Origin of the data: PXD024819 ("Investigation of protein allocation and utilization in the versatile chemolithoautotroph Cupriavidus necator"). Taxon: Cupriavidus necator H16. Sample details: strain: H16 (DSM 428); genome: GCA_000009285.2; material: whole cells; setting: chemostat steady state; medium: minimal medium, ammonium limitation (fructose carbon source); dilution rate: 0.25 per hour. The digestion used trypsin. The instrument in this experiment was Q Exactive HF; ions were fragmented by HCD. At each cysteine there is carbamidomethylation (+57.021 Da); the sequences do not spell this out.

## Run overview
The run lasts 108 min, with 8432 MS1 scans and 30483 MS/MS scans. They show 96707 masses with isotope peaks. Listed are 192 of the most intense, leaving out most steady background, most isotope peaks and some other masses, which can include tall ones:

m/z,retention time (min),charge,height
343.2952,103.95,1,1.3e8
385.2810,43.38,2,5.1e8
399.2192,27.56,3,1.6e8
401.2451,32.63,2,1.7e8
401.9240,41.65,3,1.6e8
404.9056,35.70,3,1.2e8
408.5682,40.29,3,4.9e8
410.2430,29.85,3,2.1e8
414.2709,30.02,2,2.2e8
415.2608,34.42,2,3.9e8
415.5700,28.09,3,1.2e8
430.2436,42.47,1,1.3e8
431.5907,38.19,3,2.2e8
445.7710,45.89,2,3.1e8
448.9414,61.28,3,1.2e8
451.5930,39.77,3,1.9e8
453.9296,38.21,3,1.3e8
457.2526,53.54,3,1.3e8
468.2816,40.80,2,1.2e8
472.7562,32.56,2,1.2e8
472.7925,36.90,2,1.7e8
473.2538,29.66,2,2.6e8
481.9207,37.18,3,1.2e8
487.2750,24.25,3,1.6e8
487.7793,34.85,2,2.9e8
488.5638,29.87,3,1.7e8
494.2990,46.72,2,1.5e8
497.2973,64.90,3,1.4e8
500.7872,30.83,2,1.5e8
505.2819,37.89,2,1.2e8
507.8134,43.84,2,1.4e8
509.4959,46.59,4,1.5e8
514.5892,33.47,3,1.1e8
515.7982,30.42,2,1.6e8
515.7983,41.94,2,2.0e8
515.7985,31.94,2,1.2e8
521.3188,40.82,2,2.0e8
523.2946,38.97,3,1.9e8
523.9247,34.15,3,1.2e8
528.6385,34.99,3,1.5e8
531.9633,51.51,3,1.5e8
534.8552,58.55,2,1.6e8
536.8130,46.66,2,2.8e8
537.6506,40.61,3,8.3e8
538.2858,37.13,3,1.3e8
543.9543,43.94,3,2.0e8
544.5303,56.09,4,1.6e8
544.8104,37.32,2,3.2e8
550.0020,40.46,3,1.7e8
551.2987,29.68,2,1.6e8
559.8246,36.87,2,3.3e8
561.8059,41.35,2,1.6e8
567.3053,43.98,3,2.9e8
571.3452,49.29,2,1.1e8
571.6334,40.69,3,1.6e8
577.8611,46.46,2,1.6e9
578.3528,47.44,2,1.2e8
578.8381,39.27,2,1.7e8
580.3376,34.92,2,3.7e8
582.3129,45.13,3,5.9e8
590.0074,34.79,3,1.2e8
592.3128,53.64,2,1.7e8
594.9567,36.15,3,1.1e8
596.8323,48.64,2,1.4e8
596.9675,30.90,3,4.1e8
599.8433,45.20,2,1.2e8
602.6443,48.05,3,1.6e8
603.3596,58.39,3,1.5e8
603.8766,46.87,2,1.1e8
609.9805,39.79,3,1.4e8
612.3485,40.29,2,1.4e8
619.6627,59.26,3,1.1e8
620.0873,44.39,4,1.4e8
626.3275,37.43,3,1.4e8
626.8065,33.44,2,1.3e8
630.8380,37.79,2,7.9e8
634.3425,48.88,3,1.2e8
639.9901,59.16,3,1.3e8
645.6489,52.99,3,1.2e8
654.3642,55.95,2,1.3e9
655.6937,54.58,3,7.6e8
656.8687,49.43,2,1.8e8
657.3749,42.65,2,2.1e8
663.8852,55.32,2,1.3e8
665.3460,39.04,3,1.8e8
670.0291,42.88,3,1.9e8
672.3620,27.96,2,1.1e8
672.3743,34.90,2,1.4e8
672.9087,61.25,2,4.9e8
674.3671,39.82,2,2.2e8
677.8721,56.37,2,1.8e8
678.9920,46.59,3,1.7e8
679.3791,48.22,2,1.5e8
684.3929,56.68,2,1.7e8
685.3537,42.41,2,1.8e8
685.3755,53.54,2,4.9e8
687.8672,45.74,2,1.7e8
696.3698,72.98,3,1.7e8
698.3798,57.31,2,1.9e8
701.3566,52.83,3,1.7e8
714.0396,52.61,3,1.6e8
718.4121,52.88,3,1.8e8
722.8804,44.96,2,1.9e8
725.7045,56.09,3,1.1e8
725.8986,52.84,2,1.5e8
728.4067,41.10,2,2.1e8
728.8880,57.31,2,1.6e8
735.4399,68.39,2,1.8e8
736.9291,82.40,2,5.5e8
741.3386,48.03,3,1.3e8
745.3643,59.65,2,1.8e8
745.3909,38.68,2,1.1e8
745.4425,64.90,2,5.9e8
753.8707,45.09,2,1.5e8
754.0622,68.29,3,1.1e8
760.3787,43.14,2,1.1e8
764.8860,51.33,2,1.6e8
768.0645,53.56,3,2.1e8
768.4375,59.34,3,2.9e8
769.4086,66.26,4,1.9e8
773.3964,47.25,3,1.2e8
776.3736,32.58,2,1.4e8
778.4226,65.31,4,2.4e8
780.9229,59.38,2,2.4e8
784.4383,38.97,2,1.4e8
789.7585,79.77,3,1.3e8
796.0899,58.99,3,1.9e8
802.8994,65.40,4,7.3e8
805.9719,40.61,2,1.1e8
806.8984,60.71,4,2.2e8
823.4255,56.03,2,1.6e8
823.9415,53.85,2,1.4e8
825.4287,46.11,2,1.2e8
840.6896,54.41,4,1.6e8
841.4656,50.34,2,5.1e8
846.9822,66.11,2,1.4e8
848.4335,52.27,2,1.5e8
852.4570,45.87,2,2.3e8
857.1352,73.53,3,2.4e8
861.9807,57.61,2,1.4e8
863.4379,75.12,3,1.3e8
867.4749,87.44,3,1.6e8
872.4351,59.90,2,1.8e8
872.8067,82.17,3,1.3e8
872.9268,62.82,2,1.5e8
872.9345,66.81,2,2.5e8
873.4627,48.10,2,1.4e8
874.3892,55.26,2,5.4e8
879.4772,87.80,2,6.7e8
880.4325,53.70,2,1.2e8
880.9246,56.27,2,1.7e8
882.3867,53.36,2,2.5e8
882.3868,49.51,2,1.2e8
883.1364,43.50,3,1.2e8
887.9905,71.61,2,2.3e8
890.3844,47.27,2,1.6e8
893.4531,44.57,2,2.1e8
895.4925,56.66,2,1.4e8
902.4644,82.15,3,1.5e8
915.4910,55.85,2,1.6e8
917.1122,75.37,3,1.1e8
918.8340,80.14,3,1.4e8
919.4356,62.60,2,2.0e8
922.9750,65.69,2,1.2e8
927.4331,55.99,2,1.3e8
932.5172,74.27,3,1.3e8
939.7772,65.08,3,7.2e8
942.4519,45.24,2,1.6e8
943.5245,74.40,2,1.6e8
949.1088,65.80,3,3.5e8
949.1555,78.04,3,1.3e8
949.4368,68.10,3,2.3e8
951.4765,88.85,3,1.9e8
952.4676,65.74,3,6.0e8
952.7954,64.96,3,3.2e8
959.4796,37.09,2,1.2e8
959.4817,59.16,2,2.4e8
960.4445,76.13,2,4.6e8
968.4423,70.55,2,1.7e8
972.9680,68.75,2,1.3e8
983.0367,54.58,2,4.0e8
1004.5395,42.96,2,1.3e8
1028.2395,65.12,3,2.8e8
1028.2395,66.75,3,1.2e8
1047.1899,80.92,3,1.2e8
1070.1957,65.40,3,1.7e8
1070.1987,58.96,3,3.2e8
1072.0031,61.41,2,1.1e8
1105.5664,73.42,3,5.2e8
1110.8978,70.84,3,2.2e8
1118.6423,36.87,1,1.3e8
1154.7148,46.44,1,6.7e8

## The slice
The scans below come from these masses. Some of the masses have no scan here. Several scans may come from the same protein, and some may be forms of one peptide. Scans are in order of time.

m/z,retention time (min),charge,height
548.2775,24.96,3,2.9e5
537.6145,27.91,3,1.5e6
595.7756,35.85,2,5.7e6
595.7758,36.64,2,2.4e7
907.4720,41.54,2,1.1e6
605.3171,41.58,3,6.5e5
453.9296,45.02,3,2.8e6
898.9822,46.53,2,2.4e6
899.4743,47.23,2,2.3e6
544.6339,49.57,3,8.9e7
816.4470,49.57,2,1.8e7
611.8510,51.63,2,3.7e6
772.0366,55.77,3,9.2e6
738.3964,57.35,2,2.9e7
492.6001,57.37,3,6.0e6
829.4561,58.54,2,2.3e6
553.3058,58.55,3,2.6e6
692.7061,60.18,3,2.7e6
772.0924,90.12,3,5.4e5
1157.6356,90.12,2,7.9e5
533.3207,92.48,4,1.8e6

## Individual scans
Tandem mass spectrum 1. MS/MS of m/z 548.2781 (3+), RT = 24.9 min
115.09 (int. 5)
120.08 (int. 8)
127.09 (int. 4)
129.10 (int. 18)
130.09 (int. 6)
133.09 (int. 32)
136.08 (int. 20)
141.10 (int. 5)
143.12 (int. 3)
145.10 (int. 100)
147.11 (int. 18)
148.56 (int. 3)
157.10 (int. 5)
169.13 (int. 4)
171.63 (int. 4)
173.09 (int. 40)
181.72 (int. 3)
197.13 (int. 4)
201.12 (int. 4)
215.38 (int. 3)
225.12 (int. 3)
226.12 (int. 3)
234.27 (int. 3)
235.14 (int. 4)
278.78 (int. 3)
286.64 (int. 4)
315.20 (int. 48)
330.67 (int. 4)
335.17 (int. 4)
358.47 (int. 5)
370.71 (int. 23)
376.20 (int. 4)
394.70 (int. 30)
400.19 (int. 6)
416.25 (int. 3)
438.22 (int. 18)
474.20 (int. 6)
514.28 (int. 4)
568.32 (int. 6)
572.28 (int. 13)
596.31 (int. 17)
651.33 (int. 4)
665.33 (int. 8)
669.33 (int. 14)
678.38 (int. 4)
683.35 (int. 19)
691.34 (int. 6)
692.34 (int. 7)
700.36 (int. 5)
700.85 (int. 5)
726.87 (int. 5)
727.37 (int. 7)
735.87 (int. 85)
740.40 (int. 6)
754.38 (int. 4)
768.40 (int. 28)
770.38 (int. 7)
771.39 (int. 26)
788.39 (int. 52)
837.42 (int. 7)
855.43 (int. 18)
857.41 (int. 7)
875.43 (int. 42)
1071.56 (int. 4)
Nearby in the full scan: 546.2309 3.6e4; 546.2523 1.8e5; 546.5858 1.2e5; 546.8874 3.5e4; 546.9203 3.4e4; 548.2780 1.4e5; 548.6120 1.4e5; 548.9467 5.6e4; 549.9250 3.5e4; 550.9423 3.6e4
Interpreted peaks:
y1 +K	147.11
y3 +PA	315.20
y4 +T	416.25
y6 +W[Dioxidation]G	691.34
y7 +P	788.39
y7^2+	394.70
y8 +S	875.43
y8^2+	438.22
y13^2+	700.36
y14^2+ +A	735.87
y15^2+ +A	771.39
b2 +TA	173.09
b6	572.28
b6^2+	286.64
b7 +P	669.33
b7^2+	335.17
b8 +V	768.40
b9 +S	855.43
y1-18	129.10
y1-17	130.09
y2-17	201.12
y7-18	770.38
y8-18	857.41
y14-18^2+	726.87
b3-18	226.12
b7-18	651.33
b9-18	837.42
a2	145.10
a8	740.40
internal-PV-28	169.13
internal-PV	197.13
internal-AGRD	400.19
internal-PW[Dioxidation]GT	474.20
y13^2+ M+1	700.85
y14-18^2+ M+1	727.37
Match: TAAGRDPVSPW[Dioxidation]GTPAK
Match confidence: 0.85
Other candidates: n/a
Source protein: Large ribosomal subunit protein uL2 (rplB, Q0K622)

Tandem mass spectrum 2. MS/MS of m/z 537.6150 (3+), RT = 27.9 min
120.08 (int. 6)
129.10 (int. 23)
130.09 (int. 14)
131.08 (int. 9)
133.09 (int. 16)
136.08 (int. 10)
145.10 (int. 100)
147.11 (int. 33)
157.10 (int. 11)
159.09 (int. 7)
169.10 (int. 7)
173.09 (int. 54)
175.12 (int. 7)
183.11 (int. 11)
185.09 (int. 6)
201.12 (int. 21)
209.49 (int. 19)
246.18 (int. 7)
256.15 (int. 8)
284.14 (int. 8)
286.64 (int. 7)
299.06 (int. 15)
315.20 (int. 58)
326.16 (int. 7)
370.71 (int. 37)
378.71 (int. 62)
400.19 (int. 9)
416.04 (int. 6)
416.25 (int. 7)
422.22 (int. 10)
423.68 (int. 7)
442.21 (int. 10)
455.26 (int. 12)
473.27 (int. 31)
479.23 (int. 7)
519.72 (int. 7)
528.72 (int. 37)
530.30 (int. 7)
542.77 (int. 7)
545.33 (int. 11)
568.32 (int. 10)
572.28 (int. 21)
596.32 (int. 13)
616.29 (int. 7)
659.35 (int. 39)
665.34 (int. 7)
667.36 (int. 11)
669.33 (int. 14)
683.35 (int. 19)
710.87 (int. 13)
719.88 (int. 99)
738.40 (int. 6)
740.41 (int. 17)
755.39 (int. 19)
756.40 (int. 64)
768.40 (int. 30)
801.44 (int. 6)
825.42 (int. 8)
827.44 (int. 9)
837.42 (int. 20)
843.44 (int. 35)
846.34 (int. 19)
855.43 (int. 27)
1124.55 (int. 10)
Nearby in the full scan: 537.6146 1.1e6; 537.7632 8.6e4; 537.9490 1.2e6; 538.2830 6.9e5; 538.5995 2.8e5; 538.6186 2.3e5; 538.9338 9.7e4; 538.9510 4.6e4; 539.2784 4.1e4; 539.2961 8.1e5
Compared with scan 1, this peptide measures about 31.99 Da lighter. The peaks in common include scan 1's b6, b6^2+, b7, b8, b9, y1, y3 and y4. Shifted by that mass, divided by the ion's charge: scan 1's y6 to 659.35, y7 to 756.40, y7^2+ to 378.71, y8 to 843.44, y8^2+ to 422.22.
Interpreted peaks:
y1 +K	147.11
y3 +PA	315.20
y4 +T	416.25
y5 +G	473.27
y6 +W	659.35
y7 +P	756.40
y7^2+	378.71
y8 +S	843.44
y8^2+	422.22
y14^2+	719.88
y15^2+ +A	755.39
b2 +TA	173.09
b6	572.28
b6^2+	286.64
b7 +P	669.33
b8 +V	768.40
b9 +S	855.43
y1-18	129.10
y1-17	130.09
y2-17	201.12
y5-18	455.26
y7-18	738.40
y8-18	825.42
y14-18^2+	710.87
b7-18^2+	326.16
b9-18	837.42
a2	145.10
a8	740.41
a9	827.44
internal-SP-28	157.10
internal-PA	169.10
internal-SP	185.09
internal-PW-28	256.15
internal-PW	284.14
internal-AGRD	400.19
internal-PWGT	442.21
imm(W)	159.09
Match: TAAGRDPVSPWGTPAK
Match confidence: 0.99
Other candidates: n/a
Source protein: Large ribosomal subunit protein uL2 (rplB, Q0K622)

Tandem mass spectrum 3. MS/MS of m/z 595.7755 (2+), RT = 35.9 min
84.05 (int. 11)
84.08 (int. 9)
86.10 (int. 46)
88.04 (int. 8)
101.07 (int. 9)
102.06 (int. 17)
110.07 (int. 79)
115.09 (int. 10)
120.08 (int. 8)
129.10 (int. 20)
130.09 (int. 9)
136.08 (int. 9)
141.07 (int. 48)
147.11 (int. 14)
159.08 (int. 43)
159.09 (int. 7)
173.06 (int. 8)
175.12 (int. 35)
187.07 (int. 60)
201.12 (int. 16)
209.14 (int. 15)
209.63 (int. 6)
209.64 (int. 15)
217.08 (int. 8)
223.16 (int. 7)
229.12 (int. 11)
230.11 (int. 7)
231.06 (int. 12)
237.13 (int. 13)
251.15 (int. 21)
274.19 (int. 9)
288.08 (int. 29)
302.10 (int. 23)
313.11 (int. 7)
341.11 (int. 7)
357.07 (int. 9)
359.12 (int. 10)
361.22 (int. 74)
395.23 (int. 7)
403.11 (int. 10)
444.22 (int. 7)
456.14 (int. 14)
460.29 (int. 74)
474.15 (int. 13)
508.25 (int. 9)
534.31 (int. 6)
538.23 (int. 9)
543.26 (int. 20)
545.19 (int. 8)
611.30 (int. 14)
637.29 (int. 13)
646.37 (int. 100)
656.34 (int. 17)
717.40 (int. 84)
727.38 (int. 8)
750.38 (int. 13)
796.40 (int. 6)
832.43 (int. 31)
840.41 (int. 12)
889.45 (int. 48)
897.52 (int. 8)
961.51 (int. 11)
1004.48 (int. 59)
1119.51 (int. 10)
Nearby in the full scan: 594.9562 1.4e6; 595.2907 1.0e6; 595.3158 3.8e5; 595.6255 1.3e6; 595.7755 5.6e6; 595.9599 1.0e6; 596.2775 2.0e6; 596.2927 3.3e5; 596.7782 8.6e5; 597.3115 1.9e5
Interpreted peaks:
y1 +R	175.12
y7	832.43
y8 +G	889.45
y9 +D	1004.48
b2 +DA	187.07
b3 +D	302.10
b4 +G	359.12
b4-18	341.11
a1	88.04
a2	159.08
imm(E-18)	84.05
imm(L/I)	86.10
imm(E)	102.06
Match: DADGCIEVVGR
Match confidence: 0.40
Other candidates: n/a
Source protein: Long-chain fatty acid--CoA ligase (BJN34_15120, A0A1U9URL6), if the peptide is right
Further peaks fit a co-eluting peptide: HLYEIASETQSEFTK/3 at m/z 594.96, with y1 147.11, b2 251.15, y3 395.23, b4 543.26, y5 611.30, b5 656.34, b6 727.38, y7 840.41

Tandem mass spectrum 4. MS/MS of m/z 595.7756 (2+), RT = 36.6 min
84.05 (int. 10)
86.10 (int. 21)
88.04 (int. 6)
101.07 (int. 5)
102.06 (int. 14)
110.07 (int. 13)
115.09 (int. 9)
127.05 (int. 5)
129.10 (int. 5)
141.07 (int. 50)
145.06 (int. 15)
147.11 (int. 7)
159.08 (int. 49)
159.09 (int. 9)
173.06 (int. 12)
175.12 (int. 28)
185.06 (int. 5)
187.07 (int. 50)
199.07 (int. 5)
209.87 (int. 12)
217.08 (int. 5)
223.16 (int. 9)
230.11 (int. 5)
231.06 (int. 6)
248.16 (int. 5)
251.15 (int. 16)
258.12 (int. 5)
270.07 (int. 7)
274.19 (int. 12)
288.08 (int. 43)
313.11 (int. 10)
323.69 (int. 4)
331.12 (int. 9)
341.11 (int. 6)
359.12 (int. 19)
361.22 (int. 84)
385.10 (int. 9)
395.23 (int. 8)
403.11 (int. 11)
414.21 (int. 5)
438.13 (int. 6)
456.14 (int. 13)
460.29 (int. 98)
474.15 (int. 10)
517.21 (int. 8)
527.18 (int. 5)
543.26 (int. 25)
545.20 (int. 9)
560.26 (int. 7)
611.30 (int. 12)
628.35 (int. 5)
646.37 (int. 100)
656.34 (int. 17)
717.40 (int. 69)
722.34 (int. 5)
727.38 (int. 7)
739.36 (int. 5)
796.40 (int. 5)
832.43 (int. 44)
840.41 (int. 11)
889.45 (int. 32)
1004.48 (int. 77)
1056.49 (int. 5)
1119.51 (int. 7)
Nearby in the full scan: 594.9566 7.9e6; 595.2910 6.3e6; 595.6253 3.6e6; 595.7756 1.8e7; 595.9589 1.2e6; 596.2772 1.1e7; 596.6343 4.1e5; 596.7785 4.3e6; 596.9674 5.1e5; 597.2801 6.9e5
Interpreted peaks:
y1 +R	175.12
y7	832.43
y8 +G	889.45
y9 +D	1004.48
b2 +DA	187.07
b4 +DG	359.12
b4-18	341.11
a1	88.04
a2	159.08
a4	331.12
imm(E-18)	84.05
imm(L/I)	86.10
imm(E)	102.06
Match: DADGCIEVVGR
Match confidence: 0.50
Other candidates: n/a
Source protein: Long-chain fatty acid--CoA ligase (BJN34_15120, A0A1U9URL6), if the peptide is right
Further peaks fit a co-eluting peptide: HLYEIASETQSEFTK/3 at m/z 594.96, with y1 147.11, y2 248.16, b2 251.15, y3 395.23, b3 414.21, b4 543.26, y5 611.30, b5 656.34, b6 727.38, y6 739.36, y7 840.41, y9 1056.49

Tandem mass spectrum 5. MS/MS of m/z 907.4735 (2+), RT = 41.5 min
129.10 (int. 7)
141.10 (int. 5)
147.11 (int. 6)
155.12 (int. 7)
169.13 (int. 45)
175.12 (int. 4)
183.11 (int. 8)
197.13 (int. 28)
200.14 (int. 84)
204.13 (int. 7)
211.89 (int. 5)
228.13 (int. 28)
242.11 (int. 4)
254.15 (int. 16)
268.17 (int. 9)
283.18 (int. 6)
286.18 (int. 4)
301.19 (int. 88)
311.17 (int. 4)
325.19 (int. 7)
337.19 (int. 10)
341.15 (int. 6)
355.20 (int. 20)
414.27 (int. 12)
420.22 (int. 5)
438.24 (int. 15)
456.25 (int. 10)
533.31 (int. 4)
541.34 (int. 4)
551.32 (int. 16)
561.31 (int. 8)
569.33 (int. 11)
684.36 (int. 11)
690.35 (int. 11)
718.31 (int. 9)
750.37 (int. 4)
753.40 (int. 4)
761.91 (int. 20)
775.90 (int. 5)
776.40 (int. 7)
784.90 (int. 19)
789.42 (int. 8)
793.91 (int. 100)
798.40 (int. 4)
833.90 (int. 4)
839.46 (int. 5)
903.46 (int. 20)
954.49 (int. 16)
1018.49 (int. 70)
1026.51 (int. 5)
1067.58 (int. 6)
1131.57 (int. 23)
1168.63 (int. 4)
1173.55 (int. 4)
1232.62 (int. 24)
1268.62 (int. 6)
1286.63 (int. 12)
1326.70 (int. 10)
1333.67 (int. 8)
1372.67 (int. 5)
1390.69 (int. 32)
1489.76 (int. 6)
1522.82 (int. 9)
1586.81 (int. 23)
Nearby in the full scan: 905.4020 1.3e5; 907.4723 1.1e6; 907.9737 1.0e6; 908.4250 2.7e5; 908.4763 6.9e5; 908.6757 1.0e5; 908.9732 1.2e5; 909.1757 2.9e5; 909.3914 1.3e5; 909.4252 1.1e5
Interpreted peaks:
y1 +K	147.11
y2 +G	204.13
y3 +P	301.19
y4 +L	414.27
y5 +M[Oxidation]	561.31
y6 +E	690.35
y7 +V	789.42
y8 +N	903.46
y9 +N[Deamidated]	1018.49
y10 +I	1131.57
y11 +T	1232.62
y12 +T	1333.67
y13 +G	1390.69
y14 +V	1489.76
y15 +P	1586.81
y15^2+	793.91
b2 +NI	228.13
b3 +P	325.19
y1-18	129.10
y3-18	283.18
y8-64	839.46
y9-64	954.49
y10-64	1067.58
y11-64	1168.63
y13-64	1326.70
y13-18	1372.67
y15-64	1522.82
y15-64^2+	761.91
y15-18^2+	784.90
a2	200.14
internal-PV-28	169.13
internal-PV	197.13
internal-PVG	254.15
internal-LPG	268.17
internal-PVGT	355.20
internal-PVGTT	456.25
internal-PVGTTI	569.33
Match: NIPVGTTIN[Deamidated]NVEM[Oxidation]LPGK
Match confidence: 0.98
Other candidates: n/a
Source protein: Large ribosomal subunit protein uL2 (rplB, Q0K622)

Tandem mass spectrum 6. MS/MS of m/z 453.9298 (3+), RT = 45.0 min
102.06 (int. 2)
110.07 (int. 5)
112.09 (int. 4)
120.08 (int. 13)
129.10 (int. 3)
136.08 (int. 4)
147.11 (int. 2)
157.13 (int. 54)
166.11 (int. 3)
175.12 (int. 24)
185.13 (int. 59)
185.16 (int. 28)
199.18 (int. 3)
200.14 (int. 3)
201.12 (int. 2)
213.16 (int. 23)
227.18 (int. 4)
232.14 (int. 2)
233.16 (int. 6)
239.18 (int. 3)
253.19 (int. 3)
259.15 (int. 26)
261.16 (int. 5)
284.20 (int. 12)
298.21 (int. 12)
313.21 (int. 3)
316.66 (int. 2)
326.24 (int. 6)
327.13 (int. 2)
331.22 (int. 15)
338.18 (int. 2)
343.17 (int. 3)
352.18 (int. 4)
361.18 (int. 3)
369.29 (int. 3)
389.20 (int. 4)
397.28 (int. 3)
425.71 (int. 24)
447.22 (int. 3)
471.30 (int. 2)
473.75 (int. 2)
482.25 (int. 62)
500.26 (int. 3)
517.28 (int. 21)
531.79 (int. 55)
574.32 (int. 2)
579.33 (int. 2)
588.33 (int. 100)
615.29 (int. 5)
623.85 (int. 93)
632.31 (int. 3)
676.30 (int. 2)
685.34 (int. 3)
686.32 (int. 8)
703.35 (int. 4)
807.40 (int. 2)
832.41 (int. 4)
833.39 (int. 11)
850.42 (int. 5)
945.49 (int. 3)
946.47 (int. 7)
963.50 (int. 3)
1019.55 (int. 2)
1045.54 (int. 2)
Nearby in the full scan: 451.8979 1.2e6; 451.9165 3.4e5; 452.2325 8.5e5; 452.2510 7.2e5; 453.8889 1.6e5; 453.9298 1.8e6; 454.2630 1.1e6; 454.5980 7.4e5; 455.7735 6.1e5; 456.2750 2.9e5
Interpreted peaks:
y1 +R	175.12
y2 +R	331.22
y2^2+	166.11
y4 +GE	517.28
y4^2+	259.15
y5 +D	632.31
y5^2+	316.66
y6 +A	703.35
y6^2+	352.18
y7 +F	850.42
y7^2+	425.71
y8 +L	963.50
y8^2+	482.25
y9^2+ +V	531.79
y10^2+ +L	588.33
y11^2+ +A	623.85
b2 +IA	185.13
b3 +L	298.21
b4 +V	397.28
y2-18	313.21
y4-17	500.26
y5-17	615.29
y6-18	685.34
y6-17	686.32
y6-18^2+	343.17
y7-18	832.41
y7-17	833.39
y8-18	945.49
y8-17	946.47
y8-17^2+	473.75
y9-17	1045.54
y10-18^2+	579.33
a2	157.13
a4	369.29
internal-LV-28	185.16
internal-LV	213.16
internal-LF-28	233.16
internal-LF	261.16
internal-ALV	284.20
internal-LVL	326.24
internal-LFAD	447.22
imm(E)	102.06
imm(R-17)	112.09
imm(F)	120.08
Match: IALVLFADGERR
Match confidence: 0.99
Other candidates: n/a
Source protein: Large ribosomal subunit protein uL2 (rplB, Q0K622)

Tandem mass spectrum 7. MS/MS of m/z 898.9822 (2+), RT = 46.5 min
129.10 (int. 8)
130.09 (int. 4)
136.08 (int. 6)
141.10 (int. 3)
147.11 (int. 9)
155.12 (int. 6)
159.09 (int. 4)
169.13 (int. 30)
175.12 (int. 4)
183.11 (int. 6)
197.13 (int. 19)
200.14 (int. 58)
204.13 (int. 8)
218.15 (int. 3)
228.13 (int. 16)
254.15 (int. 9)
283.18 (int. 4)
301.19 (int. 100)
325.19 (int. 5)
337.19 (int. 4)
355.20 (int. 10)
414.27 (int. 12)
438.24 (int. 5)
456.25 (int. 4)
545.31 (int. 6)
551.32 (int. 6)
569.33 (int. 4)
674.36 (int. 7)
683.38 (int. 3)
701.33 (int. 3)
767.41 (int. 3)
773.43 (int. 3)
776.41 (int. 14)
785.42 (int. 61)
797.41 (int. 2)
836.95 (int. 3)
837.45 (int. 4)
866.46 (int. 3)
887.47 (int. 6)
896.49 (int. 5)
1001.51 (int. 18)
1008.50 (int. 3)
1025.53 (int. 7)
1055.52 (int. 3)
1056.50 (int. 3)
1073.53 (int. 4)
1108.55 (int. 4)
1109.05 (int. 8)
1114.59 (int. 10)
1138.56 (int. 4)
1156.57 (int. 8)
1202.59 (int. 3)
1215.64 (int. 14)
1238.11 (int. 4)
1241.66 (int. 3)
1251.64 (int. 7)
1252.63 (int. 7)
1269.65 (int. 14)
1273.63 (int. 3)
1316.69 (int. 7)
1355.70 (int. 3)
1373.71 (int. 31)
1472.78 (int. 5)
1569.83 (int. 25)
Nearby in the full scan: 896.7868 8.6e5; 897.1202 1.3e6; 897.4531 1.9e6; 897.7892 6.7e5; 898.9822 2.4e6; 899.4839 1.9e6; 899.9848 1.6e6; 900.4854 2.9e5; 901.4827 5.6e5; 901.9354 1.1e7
Compared with scan 5, the neutral mass is about 16.98 Da lighter. Recurring here: that scan's b2, b3, y1, y2, y3 and y4. Shifted by that mass: scan 5's y9 to 1001.51, y10 to 1114.59, y11 to 1215.64, y12 to 1316.69, y13 to 1373.71.
Interpreted peaks:
y1 +K	147.11
y2 +G	204.13
y3 +P	301.19
y4 +L	414.27
y5 +M	545.31
y6 +E	674.36
y7 +V	773.43
y8 +N	887.47
y9 +N	1001.51
y10 +I	1114.59
y11 +T	1215.64
y12 +T	1316.69
y13 +G	1373.71
y14 +V	1472.78
y15 +P	1569.83
y15^2+	785.42
b2 +NI	228.13
b3 +P	325.19
y1-18	129.10
y1-17	130.09
y3-18	283.18
y13-18	1355.70
y15-18^2+	776.41
a2	200.14
internal-PV-28	169.13
internal-PV	197.13
internal-PVG	254.15
internal-PVGT	355.20
internal-PVGTT	456.25
internal-PVGTTI	569.33
Match: NIPVGTTINNVEMLPGK
Match confidence: 0.99
Other candidates: n/a
Source protein: Large ribosomal subunit protein uL2 (rplB, Q0K622)

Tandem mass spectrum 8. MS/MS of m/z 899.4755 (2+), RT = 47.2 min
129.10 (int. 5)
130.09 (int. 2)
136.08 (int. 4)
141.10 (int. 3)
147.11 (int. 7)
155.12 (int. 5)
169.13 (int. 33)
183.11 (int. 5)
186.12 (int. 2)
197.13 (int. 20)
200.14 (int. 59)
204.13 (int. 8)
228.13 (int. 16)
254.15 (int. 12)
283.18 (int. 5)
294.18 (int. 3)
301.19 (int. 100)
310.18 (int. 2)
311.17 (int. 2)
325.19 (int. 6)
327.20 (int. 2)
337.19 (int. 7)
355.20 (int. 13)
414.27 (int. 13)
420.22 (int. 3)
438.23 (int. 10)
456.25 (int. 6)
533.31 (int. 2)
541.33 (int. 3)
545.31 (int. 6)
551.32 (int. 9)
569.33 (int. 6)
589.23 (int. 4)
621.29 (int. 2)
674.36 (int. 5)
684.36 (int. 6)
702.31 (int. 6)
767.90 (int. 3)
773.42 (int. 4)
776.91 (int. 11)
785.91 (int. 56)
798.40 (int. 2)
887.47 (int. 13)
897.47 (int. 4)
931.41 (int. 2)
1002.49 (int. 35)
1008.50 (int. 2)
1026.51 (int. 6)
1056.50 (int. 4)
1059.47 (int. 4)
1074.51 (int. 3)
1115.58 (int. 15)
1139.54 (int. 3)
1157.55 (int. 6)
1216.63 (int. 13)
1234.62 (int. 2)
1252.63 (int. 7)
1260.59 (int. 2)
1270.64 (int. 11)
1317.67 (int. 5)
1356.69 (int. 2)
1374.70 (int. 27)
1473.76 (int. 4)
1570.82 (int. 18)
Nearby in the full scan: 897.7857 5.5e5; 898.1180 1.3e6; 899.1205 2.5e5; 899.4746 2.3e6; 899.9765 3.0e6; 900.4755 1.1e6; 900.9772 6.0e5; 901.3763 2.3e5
Relative to scan 7, this peptide measures about 0.99 Da heavier. Recurring here: scan 7's y1, y2, y3, y4, y5, y6, y7 and y8. Moved by the same mass: scan 7's y9 to 1002.49, y10 to 1115.58, y11 to 1216.63, y12 to 1317.67, y13 to 1374.70.
Interpreted peaks:
y1 +K	147.11
y2 +G	204.13
y3 +P	301.19
y4 +L	414.27
y5 +M	545.31
y6 +E	674.36
y7 +V	773.42
y8 +N	887.47
y9 +N[Deamidated]	1002.49
y10 +I	1115.58
y11 +T	1216.63
y12 +T	1317.67
y13 +G	1374.70
y14 +V	1473.76
y15 +P	1570.82
y15^2+	785.91
b2 +NI	228.13
b3 +P	325.19
y1-18	129.10
y1-17	130.09
y2-18	186.12
y3-18	283.18
y13-18	1356.69
y15-18^2+	776.91
b10-17	1008.50
a2	200.14
internal-PV-28	169.13
internal-PV	197.13
internal-PVG	254.15
internal-PVGT	355.20
internal-PVGTT	456.25
internal-PVGTTI	569.33
Match: NIPVGTTIN[Deamidated]NVEMLPGK
Match confidence: 0.98
Other candidates: n/a
Source protein: Large ribosomal subunit protein uL2 (rplB, Q0K622)

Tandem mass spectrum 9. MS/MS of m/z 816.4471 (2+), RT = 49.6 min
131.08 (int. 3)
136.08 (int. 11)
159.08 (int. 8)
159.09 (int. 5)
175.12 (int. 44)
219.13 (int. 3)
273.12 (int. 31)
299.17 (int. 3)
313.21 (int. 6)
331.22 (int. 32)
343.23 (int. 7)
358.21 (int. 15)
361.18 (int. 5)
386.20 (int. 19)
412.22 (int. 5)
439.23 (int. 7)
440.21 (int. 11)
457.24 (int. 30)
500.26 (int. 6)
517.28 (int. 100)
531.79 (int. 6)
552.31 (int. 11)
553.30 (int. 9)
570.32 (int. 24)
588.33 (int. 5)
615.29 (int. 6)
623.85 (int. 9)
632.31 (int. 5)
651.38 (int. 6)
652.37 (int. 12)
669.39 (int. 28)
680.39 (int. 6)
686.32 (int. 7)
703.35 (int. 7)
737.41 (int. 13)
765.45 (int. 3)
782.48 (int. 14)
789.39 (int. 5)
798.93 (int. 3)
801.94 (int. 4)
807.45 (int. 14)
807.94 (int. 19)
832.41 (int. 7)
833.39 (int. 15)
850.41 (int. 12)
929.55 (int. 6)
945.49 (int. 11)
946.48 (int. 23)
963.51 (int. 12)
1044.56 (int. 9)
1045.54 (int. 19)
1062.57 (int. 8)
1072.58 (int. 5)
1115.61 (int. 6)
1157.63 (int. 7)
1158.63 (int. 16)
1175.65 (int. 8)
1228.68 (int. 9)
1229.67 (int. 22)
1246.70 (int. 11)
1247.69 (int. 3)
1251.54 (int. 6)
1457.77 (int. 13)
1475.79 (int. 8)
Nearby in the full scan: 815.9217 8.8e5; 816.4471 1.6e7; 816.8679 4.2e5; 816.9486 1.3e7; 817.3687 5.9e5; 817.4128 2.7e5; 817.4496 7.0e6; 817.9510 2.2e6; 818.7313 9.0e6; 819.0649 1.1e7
Relative to scan 6, this peptide measures about 272.11 Da heavier. The peaks in common include scan 6's y4, y5, y6, y7, y8, y9^2+, y10^2+ and y11^2+. Moved by the same mass: that scan's b2 to 457.24 (b5 here), b3 to 570.32 (b6 here), b4 to 669.39 (b7 here).
Interpreted peaks:
y1 +R	175.12
y2 +R	331.22
y4 +GE	517.28
y5 +D	632.31
y6 +A	703.35
y7 +F	850.41
y8 +L	963.51
y9 +V	1062.57
y9^2+	531.79
y10 +L	1175.65
y10^2+	588.33
y11 +A	1246.70
y11^2+	623.85
y12^2+ +I	680.39
y13^2+ +N	737.41
b2 +SA	159.08
b3 +N	273.12
b4 +I	386.20
b5 +A	457.24
b6 +L	570.32
b7 +V	669.39
b8 +L	782.48
b9 +F	929.55
b11 +AD	1115.61
b14 +GER	1457.77
y2-18	313.21
y4-17	500.26
y5-17	615.29
y6-17	686.32
y7-18	832.41
y7-17	833.39
y8-18	945.49
y8-17	946.48
y9-18	1044.56
y9-17	1045.54
y10-18	1157.63
y10-17	1158.63
y11-18	1228.68
y11-17	1229.67
b5-18	439.23
b5-17	440.21
b6-18	552.31
b6-17	553.30
b7-18	651.38
b7-17	652.37
b8-17	765.45
a2	131.08
a4	358.21
precursor-18^2+	807.45
internal-ANI	299.17
precursor-18^2+ M+1	807.94
Match: SANIALVLFADGERR
Match confidence: 0.99
Other candidates: n/a
Source protein: Large ribosomal subunit protein uL2 (rplB, Q0K622)

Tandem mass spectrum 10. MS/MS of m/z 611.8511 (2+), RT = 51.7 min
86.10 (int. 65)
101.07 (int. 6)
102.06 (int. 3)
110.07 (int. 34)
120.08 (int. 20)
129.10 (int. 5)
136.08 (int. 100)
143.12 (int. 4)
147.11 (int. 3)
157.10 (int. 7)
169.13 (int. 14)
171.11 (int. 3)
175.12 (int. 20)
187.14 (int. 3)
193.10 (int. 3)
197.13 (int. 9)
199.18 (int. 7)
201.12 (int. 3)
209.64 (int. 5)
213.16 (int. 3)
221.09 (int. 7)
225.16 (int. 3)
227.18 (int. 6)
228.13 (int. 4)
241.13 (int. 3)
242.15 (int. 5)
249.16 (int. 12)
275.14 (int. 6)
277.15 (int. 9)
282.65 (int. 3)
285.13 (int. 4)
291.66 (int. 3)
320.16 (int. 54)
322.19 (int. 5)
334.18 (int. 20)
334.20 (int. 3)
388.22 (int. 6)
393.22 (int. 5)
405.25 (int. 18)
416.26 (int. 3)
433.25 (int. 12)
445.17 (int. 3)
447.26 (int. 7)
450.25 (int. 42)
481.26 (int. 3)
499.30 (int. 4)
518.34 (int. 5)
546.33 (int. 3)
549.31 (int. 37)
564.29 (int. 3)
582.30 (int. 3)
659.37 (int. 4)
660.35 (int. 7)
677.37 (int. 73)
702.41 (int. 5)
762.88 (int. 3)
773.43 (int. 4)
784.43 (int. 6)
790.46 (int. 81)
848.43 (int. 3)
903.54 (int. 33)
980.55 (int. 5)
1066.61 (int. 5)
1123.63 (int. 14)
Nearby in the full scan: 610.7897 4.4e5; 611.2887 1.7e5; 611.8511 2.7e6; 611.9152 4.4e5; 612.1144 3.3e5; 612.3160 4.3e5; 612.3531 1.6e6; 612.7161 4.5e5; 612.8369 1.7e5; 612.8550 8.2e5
Interpreted peaks:
y1 +R	175.12
y2 +F	322.19
y3 +A	393.22
y4 +G	450.25
y5 +V	549.31
y6 +Q	677.37
y7 +L	790.46
y8 +L	903.54
y9 +Y	1066.61
y10 +G	1123.63
b2 +VG	157.10
b3 +Y	320.16
b4 +L	433.25
b5 +L	546.33
y6-17	660.35
y7-17	773.43
a2	129.10
a4	405.25
a5	518.34
internal-GY-28	193.10
internal-LL-28	199.18
internal-GY	221.09
internal-LL	227.18
internal-QV	228.13
internal-LQ	242.15
internal-YL-28	249.16
internal-YL	277.15
internal-GYL	334.18
internal-GYLL	447.26
imm(L/I)	86.10
imm(Q)	101.07
imm(F)	120.08
imm(Y)	136.08
Match: VGYLLQVGAFR
Match confidence: 0.99
Other candidates: n/a
Source protein: Cell division protein ftsN (H16_A0160, Q0KFA9)

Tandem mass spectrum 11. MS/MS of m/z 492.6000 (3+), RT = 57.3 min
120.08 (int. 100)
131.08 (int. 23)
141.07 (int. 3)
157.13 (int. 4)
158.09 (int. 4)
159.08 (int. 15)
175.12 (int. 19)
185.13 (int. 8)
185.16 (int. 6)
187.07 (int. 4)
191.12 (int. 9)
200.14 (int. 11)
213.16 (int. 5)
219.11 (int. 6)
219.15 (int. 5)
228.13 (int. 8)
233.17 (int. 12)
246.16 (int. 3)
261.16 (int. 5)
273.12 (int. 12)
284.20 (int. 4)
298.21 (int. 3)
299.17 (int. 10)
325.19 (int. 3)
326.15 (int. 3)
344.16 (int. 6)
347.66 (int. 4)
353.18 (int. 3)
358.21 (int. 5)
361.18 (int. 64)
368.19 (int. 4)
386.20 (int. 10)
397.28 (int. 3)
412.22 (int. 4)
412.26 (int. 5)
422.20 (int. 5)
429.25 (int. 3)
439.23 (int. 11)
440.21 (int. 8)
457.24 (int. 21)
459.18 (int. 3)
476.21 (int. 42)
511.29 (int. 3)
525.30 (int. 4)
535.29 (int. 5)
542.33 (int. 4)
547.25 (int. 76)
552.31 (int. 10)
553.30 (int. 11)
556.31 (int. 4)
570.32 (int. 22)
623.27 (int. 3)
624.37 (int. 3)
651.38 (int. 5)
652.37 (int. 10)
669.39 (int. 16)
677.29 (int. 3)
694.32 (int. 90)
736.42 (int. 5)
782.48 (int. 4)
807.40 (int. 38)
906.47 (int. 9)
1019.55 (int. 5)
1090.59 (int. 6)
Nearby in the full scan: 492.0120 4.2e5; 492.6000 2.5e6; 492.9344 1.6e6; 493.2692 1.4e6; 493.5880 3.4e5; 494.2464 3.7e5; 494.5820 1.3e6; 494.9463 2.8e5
Against scan 9, this peptide measures about 156.10 Da lighter. Shared peaks include scan 9's b2, b3, b4, b5, b6, b7, b8 and y1. Moved by the same mass: scan 9's y4 to 361.18 (y3 here), y5 to 476.21 (y4 here), y6 to 547.25 (y5 here), y7 to 694.32 (y6 here), y8 to 807.40 (y7 here).
Interpreted peaks:
y1 +R	175.12
y3 +GE	361.18
y4 +D	476.21
y5 +A	547.25
y6 +F	694.32
y6^2+	347.66
y7 +L	807.40
y8 +V	906.47
y9 +L	1019.55
y10 +A	1090.59
b2 +SA	159.08
b3 +N	273.12
b4 +I	386.20
b5 +A	457.24
b6 +L	570.32
b7 +V	669.39
b8 +L	782.48
y1-17	158.09
y3-17	344.16
y4-17	459.18
y6-17	677.29
b2-18	141.07
b4-18	368.19
b5-18	439.23
b5-17	440.21
b6-18	552.31
b6-17	553.30
b7-18	651.38
b7-17	652.37
a2	131.08
a4	358.21
a5	429.25
a6	542.33
internal-IA-28	157.13
internal-IA	185.13
internal-LV-28	185.16
internal-AD	187.07
internal-FA-28	191.12
internal-NI-28	200.14
internal-LV	213.16
internal-FA	219.11
internal-NI	228.13
internal-LF-28	233.17
internal-LF	261.16
internal-ALV	284.20
internal-IAL	298.21
internal-ANI	299.17
internal-IALV	397.28
internal-NIAL	412.26
imm(F)	120.08
Match: SANIALVLFADGER
Match confidence: 0.99
Other candidates: n/a
Source protein: Large ribosomal subunit protein uL2 (rplB, Q0K622)

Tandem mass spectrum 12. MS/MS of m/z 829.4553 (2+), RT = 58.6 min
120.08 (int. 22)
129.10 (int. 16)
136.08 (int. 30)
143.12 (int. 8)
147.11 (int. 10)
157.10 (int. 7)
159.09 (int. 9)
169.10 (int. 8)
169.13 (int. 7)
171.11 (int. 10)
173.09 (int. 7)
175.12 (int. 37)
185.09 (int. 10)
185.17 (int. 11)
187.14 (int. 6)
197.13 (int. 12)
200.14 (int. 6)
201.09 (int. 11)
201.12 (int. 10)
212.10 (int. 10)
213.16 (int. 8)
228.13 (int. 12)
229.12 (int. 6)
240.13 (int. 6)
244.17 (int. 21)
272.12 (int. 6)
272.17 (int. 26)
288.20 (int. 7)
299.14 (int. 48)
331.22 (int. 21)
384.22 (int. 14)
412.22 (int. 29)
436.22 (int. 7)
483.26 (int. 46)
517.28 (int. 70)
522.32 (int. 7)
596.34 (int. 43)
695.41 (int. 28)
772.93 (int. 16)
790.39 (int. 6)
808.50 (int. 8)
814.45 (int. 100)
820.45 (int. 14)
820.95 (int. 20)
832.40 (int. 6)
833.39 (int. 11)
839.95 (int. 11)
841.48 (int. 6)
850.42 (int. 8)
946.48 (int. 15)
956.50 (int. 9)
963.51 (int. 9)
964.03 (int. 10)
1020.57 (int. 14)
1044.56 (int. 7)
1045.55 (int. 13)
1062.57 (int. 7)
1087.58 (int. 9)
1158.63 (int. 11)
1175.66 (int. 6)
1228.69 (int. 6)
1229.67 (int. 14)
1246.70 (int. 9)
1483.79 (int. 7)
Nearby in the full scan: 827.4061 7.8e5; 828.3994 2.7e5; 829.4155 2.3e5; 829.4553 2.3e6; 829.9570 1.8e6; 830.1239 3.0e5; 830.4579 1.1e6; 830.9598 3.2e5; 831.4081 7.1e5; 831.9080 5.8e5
Relative to scan 9, the neutral mass is about 26.02 Da heavier. The peaks in common include that scan's y1, y2, y4, y7, y8, y9, y10 and y11. Moved by the same mass: that scan's b2 to 185.09, b3 to 299.14, b4 to 412.22, b5 to 483.26, b6 to 596.34.
Interpreted peaks:
y1 +R	175.12
y2 +R	331.22
y4 +GE	517.28
y7 +FAD	850.42
y8 +L	963.51
y9 +V	1062.57
y10 +L	1175.66
y11 +A	1246.70
y14^2+ +ANI	772.93
b2 +[Delta:H(2)C(2)]-SA	185.09
b3 +N	299.14
b4 +I	412.22
b5 +A	483.26
b6 +L	596.34
b7 +V	695.41
b8 +L	808.50
b14	1483.79
y7-18	832.40
y7-17	833.39
y8-17	946.48
y9-18	1044.56
y9-17	1045.55
y10-17	1158.63
y11-18	1228.69
y11-17	1229.67
a2	157.10
a4	384.22
precursor-18^2+	820.45
precursor-17^2+	820.95
internal-LV-28	185.17
internal-NI-28	200.14
internal-LV	213.16
internal-NI	228.13
imm(F)	120.08
Match: [Delta:H(2)C(2)]-SANIALVLFADGERR
Match confidence: 0.90
Other candidates: n/a
Source protein: Large ribosomal subunit protein uL2 (rplB, Q0K622)

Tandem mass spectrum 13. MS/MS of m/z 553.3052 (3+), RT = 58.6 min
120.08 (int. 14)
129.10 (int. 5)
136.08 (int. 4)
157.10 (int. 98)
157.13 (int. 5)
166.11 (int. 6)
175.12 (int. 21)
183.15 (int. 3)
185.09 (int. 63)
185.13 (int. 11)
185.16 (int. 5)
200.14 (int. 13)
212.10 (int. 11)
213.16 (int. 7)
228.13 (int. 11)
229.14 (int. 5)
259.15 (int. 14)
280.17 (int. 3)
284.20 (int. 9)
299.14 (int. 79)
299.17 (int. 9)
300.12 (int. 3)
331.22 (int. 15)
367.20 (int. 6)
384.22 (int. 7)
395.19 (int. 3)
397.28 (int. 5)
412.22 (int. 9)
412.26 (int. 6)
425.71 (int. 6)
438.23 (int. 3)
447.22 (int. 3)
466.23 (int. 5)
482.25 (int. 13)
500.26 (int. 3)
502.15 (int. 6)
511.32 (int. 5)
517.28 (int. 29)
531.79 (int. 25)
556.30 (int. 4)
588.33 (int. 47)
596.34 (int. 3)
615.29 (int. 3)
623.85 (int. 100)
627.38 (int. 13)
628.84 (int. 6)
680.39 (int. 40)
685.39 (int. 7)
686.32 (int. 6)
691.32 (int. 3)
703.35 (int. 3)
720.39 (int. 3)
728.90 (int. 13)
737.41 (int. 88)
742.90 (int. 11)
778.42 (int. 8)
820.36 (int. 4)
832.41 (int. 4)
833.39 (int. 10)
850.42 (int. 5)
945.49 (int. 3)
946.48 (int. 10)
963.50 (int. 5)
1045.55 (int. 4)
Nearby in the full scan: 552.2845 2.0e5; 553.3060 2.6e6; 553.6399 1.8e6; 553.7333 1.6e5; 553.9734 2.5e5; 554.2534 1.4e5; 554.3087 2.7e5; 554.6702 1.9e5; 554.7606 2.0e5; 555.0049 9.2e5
Same neutral mass as scan 12, in a different charge state and at about the same time. The peaks in common include that scan's b3, b4, b6, y1, y2, y4, y7 and y8.
Interpreted peaks:
y1 +R	175.12
y2 +R	331.22
y2^2+	166.11
y4 +GE	517.28
y4^2+	259.15
y6 +AD	703.35
y7 +F	850.42
y7^2+	425.71
y8 +L	963.50
y8^2+	482.25
y9^2+ +V	531.79
y10^2+ +L	588.33
y11^2+ +A	623.85
y12^2+ +I	680.39
y13^2+ +N	737.41
b2 +[Delta:H(2)C(2)]-SA	185.09
b3 +N	299.14
b4 +I	412.22
b6 +AL	596.34
y4-17	500.26
y5-17	615.29
y6-17	686.32
y7-18	832.41
y7-17	833.39
y8-18	945.49
y8-17	946.48
y9-17	1045.55
y13-17^2+	728.90
b4-17	395.19
b5-17	466.23
a2	157.10
a4	384.22
internal-IA-28	157.13
internal-IA	185.13
internal-LV-28	185.16
internal-NI-28	200.14
internal-LV	213.16
internal-NI	228.13
internal-ALV	284.20
internal-ANI	299.17
internal-IALV	397.28
internal-NIAL	412.26
internal-LFAD	447.22
imm(F)	120.08
Match: [Delta:H(2)C(2)]-SANIALVLFADGERR
Match confidence: 0.70
Other candidates: n/a
Source protein: Large ribosomal subunit protein uL2 (rplB, Q0K622), if the peptide is right

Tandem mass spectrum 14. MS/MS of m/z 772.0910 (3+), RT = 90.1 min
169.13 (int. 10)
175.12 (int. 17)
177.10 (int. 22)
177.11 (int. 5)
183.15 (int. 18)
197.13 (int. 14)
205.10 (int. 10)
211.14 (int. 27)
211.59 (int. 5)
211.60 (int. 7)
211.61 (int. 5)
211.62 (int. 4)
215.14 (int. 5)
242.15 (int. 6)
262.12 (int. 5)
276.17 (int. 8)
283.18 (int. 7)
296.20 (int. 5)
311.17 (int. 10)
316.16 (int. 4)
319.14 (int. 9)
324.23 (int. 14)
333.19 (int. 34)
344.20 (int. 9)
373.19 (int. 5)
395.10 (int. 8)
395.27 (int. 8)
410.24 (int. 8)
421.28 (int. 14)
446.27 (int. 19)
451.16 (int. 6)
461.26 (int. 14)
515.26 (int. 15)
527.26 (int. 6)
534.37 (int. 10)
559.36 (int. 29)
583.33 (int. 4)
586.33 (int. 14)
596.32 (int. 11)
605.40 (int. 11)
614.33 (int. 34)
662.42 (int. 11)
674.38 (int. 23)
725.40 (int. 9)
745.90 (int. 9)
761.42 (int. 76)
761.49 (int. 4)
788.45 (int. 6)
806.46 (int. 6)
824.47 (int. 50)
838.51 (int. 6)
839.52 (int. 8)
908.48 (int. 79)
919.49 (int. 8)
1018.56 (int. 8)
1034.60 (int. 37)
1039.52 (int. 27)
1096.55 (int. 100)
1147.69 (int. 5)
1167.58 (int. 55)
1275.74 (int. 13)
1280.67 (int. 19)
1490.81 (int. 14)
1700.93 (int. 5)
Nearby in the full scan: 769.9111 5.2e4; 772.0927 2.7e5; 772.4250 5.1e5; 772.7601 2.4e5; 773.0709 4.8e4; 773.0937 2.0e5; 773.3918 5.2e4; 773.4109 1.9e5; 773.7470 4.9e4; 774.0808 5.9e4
Interpreted peaks:
y1 +R	175.12
y2 +T	276.17
y3 +G	333.19
y4 +L	446.27
y5 +L	559.36
y6 +D	674.38
y7 +S	761.42
y8 +F	908.48
y9 +M	1039.52
y10 +G	1096.55
y11 +A	1167.58
y12 +L	1280.67
y14 +PL	1490.81
y14^2+	745.90
y16 +PL	1700.93
b2 +GF	205.10
b3 +G	262.12
b4 +G	319.14
b6 +PV	515.26
b7 +V	614.33
b9 +PL	824.47
b11 +PL	1034.60
b12 +L	1147.69
b14 +AG	1275.74
y3-17	316.16
y20-17^2+	1018.56
b7-18	596.32
b9-18	806.46
a2	177.10
a7	586.33
internal-PV-28	169.13
internal-PL-28	183.15
internal-PV	197.13
internal-PL	211.14
internal-LAG	242.15
internal-PVV	296.20
internal-GGPV	311.17
internal-LPL	324.23
internal-LAGM	373.19
internal-PLLA	395.27
internal-PLPL	421.28
internal-PLPLL	534.37
internal-PLLAGM	583.33
internal-PLPLLA	605.40
Match: GFGGPVVPLPLLAGMFSDLLGTR
Match confidence: 0.99
Other candidates: n/a
Source protein: Oxidoreductase (H16_A2250, Q0K9H4)

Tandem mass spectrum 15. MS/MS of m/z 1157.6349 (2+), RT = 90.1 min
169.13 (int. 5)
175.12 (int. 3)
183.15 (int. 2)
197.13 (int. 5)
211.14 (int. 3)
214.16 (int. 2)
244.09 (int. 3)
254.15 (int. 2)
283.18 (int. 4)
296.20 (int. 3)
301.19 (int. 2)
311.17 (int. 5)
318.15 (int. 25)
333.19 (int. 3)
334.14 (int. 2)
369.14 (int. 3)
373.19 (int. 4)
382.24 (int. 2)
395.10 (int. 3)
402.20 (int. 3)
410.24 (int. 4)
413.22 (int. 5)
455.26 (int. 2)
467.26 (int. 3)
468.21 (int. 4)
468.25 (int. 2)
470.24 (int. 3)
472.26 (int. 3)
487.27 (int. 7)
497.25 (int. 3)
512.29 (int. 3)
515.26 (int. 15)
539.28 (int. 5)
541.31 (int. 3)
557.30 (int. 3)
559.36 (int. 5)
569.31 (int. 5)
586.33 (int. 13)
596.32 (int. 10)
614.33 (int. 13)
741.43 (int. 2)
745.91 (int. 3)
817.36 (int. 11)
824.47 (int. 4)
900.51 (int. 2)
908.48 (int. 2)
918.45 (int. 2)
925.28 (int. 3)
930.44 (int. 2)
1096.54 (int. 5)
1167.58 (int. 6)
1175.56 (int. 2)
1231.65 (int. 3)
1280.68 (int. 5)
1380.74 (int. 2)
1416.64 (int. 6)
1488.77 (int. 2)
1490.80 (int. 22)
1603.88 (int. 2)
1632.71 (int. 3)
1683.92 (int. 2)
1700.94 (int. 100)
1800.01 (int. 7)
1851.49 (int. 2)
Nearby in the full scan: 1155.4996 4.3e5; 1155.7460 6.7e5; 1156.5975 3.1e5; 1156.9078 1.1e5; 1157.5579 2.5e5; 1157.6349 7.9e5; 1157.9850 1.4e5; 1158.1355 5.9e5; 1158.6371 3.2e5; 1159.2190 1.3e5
The same neutral mass as scan 14, in a different charge state and at about the same time. The peaks in common include scan 14's y3, y5, y8, y10, y11, y14, y14^2+ and y16.
Interpreted peaks:
y1 +R	175.12
y3 +GT	333.19
y5 +LL	559.36
y8 +FSD	908.48
y10 +GM	1096.54
y11 +A	1167.58
y14 +PLL	1490.80
y14^2+	745.91
y15 +L	1603.88
y16 +P	1700.94
y17 +V	1800.01
y17^2+	900.51
b6	515.26
b7 +V	614.33
b9 +PL	824.47
y16-17	1683.92
b6-18	497.25
b7-18	596.32
a6	487.27
a7	586.33
internal-PV-28	169.13
internal-PL-28	183.15
internal-PV	197.13
internal-PL	211.14
internal-GPV	254.15
internal-PVV	296.20
internal-GGPV	311.17
internal-LAGM	373.19
Match: GFGGPVVPLPLLAGMFSDLLGTR
Match confidence: 0.99
Other candidates: n/a
Source protein: Oxidoreductase (H16_A2250, Q0K9H4)

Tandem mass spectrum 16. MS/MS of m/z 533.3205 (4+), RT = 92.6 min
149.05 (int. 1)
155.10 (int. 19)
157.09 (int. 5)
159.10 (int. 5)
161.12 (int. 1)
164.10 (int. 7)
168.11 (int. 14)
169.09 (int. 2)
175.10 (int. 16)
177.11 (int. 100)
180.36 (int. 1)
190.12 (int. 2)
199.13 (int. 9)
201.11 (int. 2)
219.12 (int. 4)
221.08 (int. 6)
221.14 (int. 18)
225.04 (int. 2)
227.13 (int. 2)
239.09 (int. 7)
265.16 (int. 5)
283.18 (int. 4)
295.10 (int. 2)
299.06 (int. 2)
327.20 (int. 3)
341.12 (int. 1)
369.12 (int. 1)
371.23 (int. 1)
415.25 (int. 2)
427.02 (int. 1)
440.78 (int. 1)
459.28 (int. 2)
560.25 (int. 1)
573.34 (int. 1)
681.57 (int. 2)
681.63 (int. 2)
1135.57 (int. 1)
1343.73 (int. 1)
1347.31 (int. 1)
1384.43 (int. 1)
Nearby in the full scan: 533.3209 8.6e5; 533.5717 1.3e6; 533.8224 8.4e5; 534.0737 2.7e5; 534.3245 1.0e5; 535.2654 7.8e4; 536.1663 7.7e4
Interpreted peaks: none
Match: unassigned

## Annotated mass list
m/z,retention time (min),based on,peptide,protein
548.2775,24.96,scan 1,TAAGRDPVSPW[Dioxidation]GTPAK,rplB
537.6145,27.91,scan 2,TAAGRDPVSPWGTPAK,rplB
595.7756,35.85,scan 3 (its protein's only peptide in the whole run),DADGCIEVVGR (only a guess),"Long-chain fatty acid--CoA ligase (A0A1U9URL6), if the peptide is right (rests on one peptide)"
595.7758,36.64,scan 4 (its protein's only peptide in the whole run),DADGCIEVVGR (only a guess),"Long-chain fatty acid--CoA ligase (A0A1U9URL6), if the peptide is right (rests on one peptide)"
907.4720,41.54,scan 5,NIPVGTTIN[Deamidated]NVEM[Oxidation]LPGK,rplB
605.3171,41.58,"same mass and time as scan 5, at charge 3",NIPVGTTIN[Deamidated]NVEM[Oxidation]LPGK,rplB
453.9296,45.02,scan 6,IALVLFADGERR,rplB
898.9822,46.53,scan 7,NIPVGTTINNVEMLPGK,rplB
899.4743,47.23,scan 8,NIPVGTTIN[Deamidated]NVEMLPGK,rplB
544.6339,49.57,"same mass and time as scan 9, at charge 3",SANIALVLFADGERR,rplB
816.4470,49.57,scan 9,SANIALVLFADGERR,rplB
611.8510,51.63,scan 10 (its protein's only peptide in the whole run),VGYLLQVGAFR,Cell division protein ftsN (Q0KFA9) (rests on one peptide)
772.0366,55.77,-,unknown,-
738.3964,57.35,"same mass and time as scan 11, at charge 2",SANIALVLFADGER,rplB
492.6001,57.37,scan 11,SANIALVLFADGER,rplB
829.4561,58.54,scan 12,[Delta:H(2)C(2)]-SANIALVLFADGERR,rplB
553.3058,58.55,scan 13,[Delta:H(2)C(2)]-SANIALVLFADGERR (uncertain),"rplB, if the peptide is right"
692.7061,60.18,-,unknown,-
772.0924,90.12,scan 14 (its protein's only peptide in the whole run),GFGGPVVPLPLLAGMFSDLLGTR,Oxidoreductase (Q0K9H4) (rests on one peptide)
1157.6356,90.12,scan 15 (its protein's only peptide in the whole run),GFGGPVVPLPLLAGMFSDLLGTR,Oxidoreductase (Q0K9H4) (rests on one peptide)
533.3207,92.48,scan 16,unknown,-

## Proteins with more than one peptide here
- Scans 1, 2, 5, 6, 7, 8, 9, 11 and 12: 5 peptides of Large ribosomal subunit protein uL2 (rplB, Q0K622). These scans cover residues 89-103, 135-151 and 240-255 of its 276 residues. Scan 13 may belong here too.